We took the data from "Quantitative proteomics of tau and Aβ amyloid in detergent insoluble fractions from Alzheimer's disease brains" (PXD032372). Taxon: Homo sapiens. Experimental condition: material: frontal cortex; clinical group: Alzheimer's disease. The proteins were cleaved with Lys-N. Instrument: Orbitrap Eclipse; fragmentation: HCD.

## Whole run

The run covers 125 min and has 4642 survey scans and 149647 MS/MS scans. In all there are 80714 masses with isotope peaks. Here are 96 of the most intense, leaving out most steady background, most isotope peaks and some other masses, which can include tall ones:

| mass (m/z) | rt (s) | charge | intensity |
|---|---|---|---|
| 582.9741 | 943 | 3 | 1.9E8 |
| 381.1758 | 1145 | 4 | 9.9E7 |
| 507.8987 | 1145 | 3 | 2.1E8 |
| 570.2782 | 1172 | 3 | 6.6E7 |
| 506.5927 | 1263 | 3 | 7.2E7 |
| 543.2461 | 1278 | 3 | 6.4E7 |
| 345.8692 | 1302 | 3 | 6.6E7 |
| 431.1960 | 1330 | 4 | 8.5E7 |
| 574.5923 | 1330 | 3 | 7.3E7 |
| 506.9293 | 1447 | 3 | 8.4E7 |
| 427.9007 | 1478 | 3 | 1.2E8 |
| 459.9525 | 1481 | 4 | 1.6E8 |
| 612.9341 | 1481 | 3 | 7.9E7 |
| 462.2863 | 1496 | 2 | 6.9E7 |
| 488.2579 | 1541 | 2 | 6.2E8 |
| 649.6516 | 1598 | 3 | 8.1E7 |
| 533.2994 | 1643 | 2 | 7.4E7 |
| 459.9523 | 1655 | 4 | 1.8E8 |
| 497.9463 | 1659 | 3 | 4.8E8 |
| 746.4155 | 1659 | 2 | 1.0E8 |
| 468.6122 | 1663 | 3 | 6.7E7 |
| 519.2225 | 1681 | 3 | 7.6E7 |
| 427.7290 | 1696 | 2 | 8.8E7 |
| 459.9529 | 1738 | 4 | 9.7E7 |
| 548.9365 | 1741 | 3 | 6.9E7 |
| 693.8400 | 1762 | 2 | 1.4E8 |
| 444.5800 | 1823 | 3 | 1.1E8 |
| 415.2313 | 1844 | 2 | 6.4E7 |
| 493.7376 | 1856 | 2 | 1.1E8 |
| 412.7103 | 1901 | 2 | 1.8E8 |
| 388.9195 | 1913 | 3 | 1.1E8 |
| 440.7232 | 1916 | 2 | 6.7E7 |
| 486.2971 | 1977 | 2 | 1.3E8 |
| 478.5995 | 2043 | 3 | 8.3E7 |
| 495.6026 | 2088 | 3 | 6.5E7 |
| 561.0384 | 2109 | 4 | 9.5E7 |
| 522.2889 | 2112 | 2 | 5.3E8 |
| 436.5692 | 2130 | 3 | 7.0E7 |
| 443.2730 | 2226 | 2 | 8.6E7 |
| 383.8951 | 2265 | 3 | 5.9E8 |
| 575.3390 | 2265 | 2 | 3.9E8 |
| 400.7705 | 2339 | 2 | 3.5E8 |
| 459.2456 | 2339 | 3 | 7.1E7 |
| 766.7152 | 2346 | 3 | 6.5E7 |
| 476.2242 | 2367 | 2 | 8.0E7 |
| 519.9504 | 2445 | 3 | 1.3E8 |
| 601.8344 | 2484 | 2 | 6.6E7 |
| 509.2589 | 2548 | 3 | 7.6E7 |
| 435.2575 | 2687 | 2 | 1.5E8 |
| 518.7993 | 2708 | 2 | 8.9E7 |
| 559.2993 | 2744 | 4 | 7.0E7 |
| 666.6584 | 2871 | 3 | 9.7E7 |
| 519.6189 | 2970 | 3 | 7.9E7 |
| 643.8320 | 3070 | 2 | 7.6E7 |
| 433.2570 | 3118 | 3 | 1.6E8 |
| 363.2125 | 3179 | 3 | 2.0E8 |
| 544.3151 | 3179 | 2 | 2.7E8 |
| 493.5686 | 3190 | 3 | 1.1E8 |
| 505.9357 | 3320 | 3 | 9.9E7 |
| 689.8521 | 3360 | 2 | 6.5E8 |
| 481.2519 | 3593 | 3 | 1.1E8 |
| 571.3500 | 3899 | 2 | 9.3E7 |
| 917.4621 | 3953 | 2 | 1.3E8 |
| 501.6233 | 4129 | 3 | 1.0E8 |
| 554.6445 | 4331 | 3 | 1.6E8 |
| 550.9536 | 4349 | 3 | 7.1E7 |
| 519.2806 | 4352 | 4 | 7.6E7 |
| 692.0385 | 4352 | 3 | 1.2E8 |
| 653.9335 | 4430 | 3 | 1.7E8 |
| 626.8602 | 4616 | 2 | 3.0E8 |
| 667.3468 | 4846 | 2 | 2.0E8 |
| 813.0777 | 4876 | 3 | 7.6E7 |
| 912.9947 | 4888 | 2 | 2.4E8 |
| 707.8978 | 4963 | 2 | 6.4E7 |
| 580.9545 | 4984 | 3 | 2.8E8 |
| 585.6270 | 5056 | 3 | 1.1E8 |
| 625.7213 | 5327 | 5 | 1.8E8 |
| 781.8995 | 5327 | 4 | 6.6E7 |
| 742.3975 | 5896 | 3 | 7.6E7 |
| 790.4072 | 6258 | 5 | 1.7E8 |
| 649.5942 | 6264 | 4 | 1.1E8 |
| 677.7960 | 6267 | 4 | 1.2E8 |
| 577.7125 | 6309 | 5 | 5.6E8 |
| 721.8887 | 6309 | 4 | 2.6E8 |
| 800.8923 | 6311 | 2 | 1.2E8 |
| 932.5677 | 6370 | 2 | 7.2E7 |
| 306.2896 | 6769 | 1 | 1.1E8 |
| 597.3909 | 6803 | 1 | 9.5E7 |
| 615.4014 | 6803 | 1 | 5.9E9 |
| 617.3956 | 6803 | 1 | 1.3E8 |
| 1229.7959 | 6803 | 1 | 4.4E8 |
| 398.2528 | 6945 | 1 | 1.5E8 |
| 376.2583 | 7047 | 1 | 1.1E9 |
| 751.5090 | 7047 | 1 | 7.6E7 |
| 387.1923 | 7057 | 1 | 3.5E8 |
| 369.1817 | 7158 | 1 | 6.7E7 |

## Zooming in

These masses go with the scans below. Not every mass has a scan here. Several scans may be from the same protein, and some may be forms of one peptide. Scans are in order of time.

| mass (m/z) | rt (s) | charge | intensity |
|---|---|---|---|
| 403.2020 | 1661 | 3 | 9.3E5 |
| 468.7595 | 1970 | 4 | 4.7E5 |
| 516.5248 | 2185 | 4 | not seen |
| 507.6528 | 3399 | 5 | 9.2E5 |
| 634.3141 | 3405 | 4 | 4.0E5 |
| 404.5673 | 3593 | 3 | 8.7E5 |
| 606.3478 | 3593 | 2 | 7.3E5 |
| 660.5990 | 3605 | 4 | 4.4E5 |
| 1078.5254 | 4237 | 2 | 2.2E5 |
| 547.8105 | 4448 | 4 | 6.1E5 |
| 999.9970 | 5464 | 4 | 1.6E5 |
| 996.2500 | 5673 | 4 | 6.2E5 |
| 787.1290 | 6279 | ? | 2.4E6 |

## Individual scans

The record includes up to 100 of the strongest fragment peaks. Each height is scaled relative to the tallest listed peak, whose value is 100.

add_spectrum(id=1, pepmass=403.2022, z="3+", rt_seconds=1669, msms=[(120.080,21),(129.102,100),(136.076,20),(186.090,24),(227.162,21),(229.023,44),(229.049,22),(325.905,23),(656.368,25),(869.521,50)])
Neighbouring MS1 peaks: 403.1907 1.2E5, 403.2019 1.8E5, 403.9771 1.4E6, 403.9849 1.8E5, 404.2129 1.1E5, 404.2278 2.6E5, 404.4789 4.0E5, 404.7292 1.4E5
Peak assignments: 129.102 b2^2+ +KK, 869.521 b8
Proposed sequence: KKALNSQVC(+57.02)C(+57.02)
Confidence in the match: toss-up
Could also be: n/a
Protein: Host cell factor 2 (HCFC2, Q9Y5Z7), if the peptide is right

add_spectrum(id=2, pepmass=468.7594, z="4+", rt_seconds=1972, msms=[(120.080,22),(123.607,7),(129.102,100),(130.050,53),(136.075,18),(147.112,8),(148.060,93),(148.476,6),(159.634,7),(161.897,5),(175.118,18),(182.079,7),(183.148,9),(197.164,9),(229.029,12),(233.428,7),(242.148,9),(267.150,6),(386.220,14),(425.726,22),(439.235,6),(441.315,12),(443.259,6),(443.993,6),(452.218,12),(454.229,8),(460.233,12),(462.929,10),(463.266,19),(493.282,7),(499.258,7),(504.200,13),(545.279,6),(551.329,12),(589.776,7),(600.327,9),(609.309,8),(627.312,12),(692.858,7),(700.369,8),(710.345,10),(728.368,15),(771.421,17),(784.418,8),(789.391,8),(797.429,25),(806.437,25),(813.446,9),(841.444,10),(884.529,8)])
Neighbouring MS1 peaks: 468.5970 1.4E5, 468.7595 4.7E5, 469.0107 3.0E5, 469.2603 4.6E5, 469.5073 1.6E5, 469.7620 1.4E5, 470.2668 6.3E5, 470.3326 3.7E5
Peak assignments: 148.060 y1 +E, 771.421 b7, 386.220 b7^2+, 884.529 b8 +I, 493.282 b9^2+ +T, 806.437 b15^2+, 130.050 y1-18, 692.858 y13-17^2+, 797.429 b15-18^2+, 439.235 int(QGPR)
Proposed sequence: KVKDATQITQGPRSTIE
Confidence in the match: very likely
Could also be: n/a
Protein: Neural cell adhesion molecule L1 (L1CAM, P32004)

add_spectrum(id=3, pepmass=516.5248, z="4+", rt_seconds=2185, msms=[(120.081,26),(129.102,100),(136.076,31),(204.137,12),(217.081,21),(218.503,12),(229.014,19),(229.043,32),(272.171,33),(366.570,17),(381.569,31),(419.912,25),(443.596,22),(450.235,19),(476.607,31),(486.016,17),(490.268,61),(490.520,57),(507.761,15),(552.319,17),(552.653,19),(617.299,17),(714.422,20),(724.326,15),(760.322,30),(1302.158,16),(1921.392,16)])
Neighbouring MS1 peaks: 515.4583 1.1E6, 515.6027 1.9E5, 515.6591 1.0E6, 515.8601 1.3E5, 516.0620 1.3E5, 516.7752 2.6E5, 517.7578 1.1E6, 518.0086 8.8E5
Peak assignments: none
Proposed sequence: not identified

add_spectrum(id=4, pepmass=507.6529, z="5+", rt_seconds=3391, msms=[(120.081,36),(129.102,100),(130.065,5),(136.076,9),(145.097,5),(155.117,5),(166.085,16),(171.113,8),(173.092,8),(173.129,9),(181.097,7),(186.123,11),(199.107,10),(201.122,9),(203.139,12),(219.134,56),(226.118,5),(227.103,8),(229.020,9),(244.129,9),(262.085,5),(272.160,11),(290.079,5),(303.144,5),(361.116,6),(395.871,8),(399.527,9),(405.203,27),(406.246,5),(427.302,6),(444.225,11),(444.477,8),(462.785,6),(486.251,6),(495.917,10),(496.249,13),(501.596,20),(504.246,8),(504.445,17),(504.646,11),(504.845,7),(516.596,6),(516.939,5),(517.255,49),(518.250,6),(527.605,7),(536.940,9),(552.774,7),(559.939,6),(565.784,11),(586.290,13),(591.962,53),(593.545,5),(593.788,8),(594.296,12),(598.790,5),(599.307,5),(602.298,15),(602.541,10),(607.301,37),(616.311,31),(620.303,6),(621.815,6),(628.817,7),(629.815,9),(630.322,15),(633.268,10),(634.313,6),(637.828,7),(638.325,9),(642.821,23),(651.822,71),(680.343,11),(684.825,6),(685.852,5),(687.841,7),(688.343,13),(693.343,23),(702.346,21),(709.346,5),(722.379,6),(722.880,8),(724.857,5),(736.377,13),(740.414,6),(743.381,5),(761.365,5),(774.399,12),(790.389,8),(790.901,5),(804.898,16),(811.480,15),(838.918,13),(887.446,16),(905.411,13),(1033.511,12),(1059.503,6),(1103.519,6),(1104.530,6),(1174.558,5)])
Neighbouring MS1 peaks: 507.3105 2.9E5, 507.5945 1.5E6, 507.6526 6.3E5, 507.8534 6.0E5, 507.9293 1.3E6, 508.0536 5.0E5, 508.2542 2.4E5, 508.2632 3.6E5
Peak assignments: 166.085 y1 +F, 303.144 y2 +H, 244.129 y6^3+, 724.857 y11^2+, 774.399 y12^2+ +V, 516.596 y12^3+, 838.918 y13^2+ +E, 887.446 y14^2+ +P, 591.962 y14^3+, 633.268 b6, 761.365 b7 +K, 602.298 b15^3+, 790.389 b20^3+, 651.822 y10-18^2+, 598.790 b11-18^2+, 504.246 p-17^5+, 634.313 p^4+, 361.116 int(C(+57.02)EA), 120.081 Imm-F, 504.445 p-17^5+ iso1, 504.646 p-17^5+ iso2, 504.845 p-17^5+ iso3
Proposed sequence: KC(+57.02)EASGKPEVQFRWTRDGVHF
Confidence in the match: very likely
Could also be: n/a
Protein: Neural cell adhesion molecule L1 (L1CAM, P32004)

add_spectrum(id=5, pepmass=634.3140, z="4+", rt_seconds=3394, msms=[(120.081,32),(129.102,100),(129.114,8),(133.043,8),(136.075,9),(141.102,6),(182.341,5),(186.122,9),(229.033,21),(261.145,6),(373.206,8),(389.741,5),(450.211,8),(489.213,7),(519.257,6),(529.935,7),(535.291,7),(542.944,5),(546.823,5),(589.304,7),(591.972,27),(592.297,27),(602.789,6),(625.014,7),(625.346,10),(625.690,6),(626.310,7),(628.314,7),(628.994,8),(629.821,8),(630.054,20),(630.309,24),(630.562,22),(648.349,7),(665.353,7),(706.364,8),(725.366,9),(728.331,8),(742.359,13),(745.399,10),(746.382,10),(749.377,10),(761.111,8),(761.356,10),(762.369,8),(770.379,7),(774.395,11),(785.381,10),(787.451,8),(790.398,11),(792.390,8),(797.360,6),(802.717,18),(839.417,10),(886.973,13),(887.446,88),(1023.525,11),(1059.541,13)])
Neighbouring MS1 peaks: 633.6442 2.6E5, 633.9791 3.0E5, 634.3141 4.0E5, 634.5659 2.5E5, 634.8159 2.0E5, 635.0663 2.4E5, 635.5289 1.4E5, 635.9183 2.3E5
Same neutral mass as scan 4, in a different charge state and at about the same time. Shared peaks include scan 4's b7, b20^3+, y12^2+, y14^2+ and y14^3+.
Peak assignments: 774.395 y12^2+, 887.446 y14^2+ +PE, 591.972 y14^3+, 1023.525 y17^2+ +SGK, 706.364 y18^3+ +A, 749.377 y19^3+ +E, 802.717 y20^3+ +C(+57.02), 489.213 b4, 761.356 b7 +SGK, 790.398 b20^3+, 629.821 p-18^4+, 630.054 p-17^4+, 120.081 Imm-F, 129.114 Imm-R, 133.043 Imm-C(cam), 630.309 p-17^4+ iso1, 630.562 p-17^4+ iso2
Proposed sequence: KC(+57.02)EASGKPEVQFRWTRDGVHF
Confidence in the match: very likely
Could also be: n/a
Protein: Neural cell adhesion molecule L1 (L1CAM, P32004)

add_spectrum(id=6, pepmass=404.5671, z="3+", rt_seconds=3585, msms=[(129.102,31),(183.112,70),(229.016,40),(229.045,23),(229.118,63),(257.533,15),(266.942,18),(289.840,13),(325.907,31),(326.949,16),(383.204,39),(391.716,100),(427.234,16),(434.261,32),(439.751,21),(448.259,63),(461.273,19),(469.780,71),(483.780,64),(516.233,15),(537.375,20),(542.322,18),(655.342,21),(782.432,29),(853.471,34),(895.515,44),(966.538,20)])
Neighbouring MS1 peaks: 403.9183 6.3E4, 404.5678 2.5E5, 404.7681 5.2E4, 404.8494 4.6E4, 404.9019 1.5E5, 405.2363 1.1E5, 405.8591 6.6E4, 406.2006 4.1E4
Peak assignments: 782.432 b6, 391.716 b6^2+, 895.515 b7 +L, 448.259 b7^2+, 966.538 b8 +A, 483.780 b8^2+, 229.118 y2-17, 383.204 b6-17^2+, 439.751 b7-17^2+
Proposed sequence: KWRPVDLAQV
Confidence in the match: very likely
Could also be: n/a
Protein: Neural cell adhesion molecule L1 (L1CAM, P32004)

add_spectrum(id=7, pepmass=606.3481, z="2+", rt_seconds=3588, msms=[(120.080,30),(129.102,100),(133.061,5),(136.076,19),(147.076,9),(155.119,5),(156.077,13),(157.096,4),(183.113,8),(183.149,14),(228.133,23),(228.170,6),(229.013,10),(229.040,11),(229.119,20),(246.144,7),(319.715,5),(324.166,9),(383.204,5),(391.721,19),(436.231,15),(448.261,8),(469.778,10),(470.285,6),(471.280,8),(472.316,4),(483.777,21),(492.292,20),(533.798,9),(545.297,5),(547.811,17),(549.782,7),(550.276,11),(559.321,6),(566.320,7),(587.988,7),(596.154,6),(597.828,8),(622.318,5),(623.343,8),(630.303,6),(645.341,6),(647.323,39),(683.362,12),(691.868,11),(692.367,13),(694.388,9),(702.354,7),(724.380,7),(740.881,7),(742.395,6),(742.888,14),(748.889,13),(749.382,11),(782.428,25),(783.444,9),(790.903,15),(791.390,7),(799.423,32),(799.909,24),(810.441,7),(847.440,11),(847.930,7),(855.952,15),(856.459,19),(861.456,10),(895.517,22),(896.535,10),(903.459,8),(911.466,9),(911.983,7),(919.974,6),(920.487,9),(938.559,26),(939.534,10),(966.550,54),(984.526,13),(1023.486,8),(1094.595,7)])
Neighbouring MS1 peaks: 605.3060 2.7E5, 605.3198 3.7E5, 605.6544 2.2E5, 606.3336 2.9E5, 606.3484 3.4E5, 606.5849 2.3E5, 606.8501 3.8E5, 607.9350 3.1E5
The same neutral mass as scan 6, at another charge and at about the same time. Shared peaks include that scan's b6, b6^2+, b7, b7^2+, b8 and b8^2+.
Peak assignments: 246.144 y2 +QV, 545.297 y5 +DLA, 471.280 b3 +KWR, 782.428 b6 +PVD, 391.721 b6^2+, 895.517 b7 +L, 448.261 b7^2+, 966.550 b8 +A, 483.777 b8^2+, 1094.595 b9 +Q, 547.811 b9^2+, 228.133 y2-18, 229.119 y2-17, 724.380 y7-17, 383.204 b6-17^2+, 938.559 a8, 597.828 p-17^2+
Proposed sequence: KWRPVDLAQV
Confidence in the match: near certain
Could also be: n/a
Protein: Neural cell adhesion molecule L1 (L1CAM, P32004)

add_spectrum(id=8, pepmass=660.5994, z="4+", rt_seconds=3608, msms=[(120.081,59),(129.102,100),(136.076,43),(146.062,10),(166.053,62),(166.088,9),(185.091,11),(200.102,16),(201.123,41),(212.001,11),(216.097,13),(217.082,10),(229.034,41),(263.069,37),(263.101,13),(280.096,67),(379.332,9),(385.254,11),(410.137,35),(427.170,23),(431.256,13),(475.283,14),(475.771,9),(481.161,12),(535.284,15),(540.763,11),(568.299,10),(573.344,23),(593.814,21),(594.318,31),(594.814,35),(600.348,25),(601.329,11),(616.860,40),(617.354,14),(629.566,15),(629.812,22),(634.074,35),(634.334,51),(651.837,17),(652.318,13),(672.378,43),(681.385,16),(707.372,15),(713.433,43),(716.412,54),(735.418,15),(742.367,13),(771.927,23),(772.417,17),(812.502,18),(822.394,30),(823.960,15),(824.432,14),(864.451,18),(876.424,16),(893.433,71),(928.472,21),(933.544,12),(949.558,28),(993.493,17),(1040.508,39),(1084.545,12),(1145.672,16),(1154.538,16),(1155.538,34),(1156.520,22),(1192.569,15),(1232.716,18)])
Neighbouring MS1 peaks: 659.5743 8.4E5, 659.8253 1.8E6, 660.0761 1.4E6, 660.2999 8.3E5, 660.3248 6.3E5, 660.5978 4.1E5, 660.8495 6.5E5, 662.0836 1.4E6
Peak assignments: 385.254 y3 +PIR, 600.348 y5 +SQ, 713.433 y6 +L, 812.502 y7 +V, 949.558 y8 +H, 475.283 y8^2+, 1145.672 y10 +PV, 573.344 y10^2+, 1232.716 y11 +S, 616.860 y11^2+, 716.412 y13^2+ +AQ, 823.960 y15^2+ +SQ, 535.284 b5, 864.451 b8 +VTE, 993.493 b9 +E, 540.763 b10^2+ +S, 672.378 y12-17^2+, 771.927 y14-17^2+, 136.076 Imm-Y
Proposed sequence: KSVYGVTEESQAQSPVHVLSQPIR
Confidence in the match: near certain
Could also be: n/a
Protein: Regulator of G-protein signaling 6 (RGS6, P49758)

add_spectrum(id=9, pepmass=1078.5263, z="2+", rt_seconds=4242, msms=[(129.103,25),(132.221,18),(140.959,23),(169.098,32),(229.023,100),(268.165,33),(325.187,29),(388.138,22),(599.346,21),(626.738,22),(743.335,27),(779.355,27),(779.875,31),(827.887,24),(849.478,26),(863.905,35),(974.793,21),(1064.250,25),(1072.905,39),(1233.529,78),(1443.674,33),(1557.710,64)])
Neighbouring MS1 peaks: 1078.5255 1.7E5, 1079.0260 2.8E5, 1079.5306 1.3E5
Peak assignments: 599.346 y6, 743.335 b8, 1233.529 b14, 1443.674 b16 +PI, 1557.710 b17 +N, 779.355 b17^2+, 827.887 b18^2+ +P, 268.165 int(PAV), 325.187 int(PIN)
Proposed sequence: KEAAGGNDSSGATSPINPAVALE
Confidence in the match: toss-up
Could also be: n/a
Protein: Neural cell adhesion molecule L1 (L1CAM, P32004), if the peptide is right

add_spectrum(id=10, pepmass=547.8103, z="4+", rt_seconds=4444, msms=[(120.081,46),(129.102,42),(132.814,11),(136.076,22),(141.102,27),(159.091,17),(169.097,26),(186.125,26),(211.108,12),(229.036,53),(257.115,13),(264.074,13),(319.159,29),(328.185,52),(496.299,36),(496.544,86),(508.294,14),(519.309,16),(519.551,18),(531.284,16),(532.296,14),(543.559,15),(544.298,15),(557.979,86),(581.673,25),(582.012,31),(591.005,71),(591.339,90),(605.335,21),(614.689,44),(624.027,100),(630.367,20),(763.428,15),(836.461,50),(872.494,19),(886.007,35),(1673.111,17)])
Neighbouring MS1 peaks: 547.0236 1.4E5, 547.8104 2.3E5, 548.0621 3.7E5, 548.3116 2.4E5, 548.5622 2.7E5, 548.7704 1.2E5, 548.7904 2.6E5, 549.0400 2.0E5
Peak assignments: none
Proposed sequence: not identified

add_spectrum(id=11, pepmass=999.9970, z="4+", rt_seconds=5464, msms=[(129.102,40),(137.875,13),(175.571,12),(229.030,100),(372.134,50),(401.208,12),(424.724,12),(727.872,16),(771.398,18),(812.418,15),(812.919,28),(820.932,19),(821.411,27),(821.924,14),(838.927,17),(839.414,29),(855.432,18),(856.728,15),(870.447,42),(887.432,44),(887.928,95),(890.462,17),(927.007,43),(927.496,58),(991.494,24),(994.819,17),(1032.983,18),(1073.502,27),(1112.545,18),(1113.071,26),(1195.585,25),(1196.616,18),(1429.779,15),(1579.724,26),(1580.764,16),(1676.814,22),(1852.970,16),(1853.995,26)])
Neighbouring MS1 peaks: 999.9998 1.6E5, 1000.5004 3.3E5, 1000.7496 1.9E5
Peak assignments: 1195.585 y9, 1676.814 y14, 887.432 y15^2+ +P, 727.872 b13^2+, 771.398 b14^2+ +S, 820.932 b15^2+ +V, 870.447 b16^2+ +V, 1852.970 b17 +L, 927.007 b17^2+, 1112.545 b20^2+ +PC(+57.02)N, 855.432 y15-64^2+, 812.418 b15-17^2+, 372.134 int(PC(+57.02)N), 812.919 b15-17^2+ iso1
Proposed sequence: KETVKPVEVEEGESVVLPC(+57.02)NPPPSAEPLRIYWM(+15.99)NS
Confidence in the match: toss-up
Could also be: n/a
Protein: Neural cell adhesion molecule L1 (L1CAM, P32004), if the peptide is right

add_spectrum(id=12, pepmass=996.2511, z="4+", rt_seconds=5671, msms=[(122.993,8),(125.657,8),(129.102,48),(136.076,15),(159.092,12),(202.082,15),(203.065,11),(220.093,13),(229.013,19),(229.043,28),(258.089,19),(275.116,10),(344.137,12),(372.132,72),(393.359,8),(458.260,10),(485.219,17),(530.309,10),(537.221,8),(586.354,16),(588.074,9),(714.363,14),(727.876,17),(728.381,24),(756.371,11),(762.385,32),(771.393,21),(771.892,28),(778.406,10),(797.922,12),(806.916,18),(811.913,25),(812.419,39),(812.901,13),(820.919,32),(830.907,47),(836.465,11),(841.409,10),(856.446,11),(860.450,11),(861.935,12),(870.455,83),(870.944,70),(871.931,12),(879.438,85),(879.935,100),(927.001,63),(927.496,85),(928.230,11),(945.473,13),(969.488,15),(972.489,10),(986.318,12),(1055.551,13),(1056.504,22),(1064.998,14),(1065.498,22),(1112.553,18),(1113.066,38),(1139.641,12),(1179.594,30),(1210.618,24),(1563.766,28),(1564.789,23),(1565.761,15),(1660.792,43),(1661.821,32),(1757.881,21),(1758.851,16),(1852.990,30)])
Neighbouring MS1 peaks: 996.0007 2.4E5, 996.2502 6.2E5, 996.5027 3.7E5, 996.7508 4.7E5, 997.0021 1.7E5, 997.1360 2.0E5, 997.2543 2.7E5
Peak assignments: 220.093 y2 +NS, 537.221 y4 +WM, 1179.594 y9, 1563.766 y13, 1660.792 y14 +P, 830.907 y14^2+, 1757.881 y15 +P, 879.438 y15^2+, 1064.998 y18^2+ +PC(+57.02)N, 458.260 b4, 586.354 b5 +K, 1139.641 b10, 727.876 b13^2+ +EGE, 771.393 b14^2+ +S, 820.919 b15^2+ +V, 870.455 b16^2+ +V, 1852.990 b17 +L, 927.001 b17^2+, 1055.551 b19^2+ +PC(+57.02), 1112.553 b20^2+ +N, 202.082 y2-18, 203.065 y2-17, 1065.498 y8-17, 1056.504 y18-17^2+, 762.385 b14-18^2+, 811.913 b15-18^2+, 812.419 b15-17^2+, 861.935 b16-17^2+, 258.089 int(PC(+57.02)), 372.132 int(PC(+57.02)N), 485.219 int(LPC(+57.02)N), 136.076 Imm-Y, 159.092 Imm-W, 728.381 b13^2+ iso1, 771.892 b14^2+ iso1, 879.935 y15^2+ iso1, 927.496 b17^2+ iso1
Proposed sequence: KETVKPVEVEEGESVVLPC(+57.02)NPPPSAEPLRIYWMNS as its M+1 isotope
Confidence in the match: very likely
Could also be: n/a
Protein: Neural cell adhesion molecule L1 (L1CAM, P32004)

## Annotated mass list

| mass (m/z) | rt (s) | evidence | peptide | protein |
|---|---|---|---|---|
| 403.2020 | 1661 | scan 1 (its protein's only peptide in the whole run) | KKALNSQVC(+57.02)C(+57.02) (uncertain) | HCFC2, if the peptide is right (rests on one peptide) |
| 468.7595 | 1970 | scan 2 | KVKDATQITQGPRSTIE | L1CAM |
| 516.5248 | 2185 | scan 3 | not assigned | - |
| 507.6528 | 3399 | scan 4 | KC(+57.02)EASGKPEVQFRWTRDGVHF | L1CAM |
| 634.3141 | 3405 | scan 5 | KC(+57.02)EASGKPEVQFRWTRDGVHF | L1CAM |
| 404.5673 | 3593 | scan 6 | KWRPVDLAQV | L1CAM |
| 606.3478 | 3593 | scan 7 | KWRPVDLAQV | L1CAM |
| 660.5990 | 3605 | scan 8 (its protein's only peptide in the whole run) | KSVYGVTEESQAQSPVHVLSQPIR | RGS6 (rests on one peptide) |
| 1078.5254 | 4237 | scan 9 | KEAAGGNDSSGATSPINPAVALE (uncertain) | L1CAM, if the peptide is right |
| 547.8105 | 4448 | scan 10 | not assigned | - |
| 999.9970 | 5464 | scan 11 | KETVKPVEVEEGESVVLPC(+57.02)NPPPSAEPLRIYWM(+15.99)NS (uncertain) | L1CAM, if the peptide is right |
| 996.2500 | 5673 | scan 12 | KETVKPVEVEEGESVVLPC(+57.02)NPPPSAEPLRIYWMNS as its M+1 isotope | L1CAM |
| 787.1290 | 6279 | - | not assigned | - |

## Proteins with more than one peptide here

- Scans 2, 4, 5, 6, 7 and 12: 4 peptides of Neural cell adhesion molecule L1 (L1CAM, P32004). These scans cover residues 56-76, 140-174, 513-529 and 832-841 of its 1257 residues. Scans 9 and 11 may belong here too.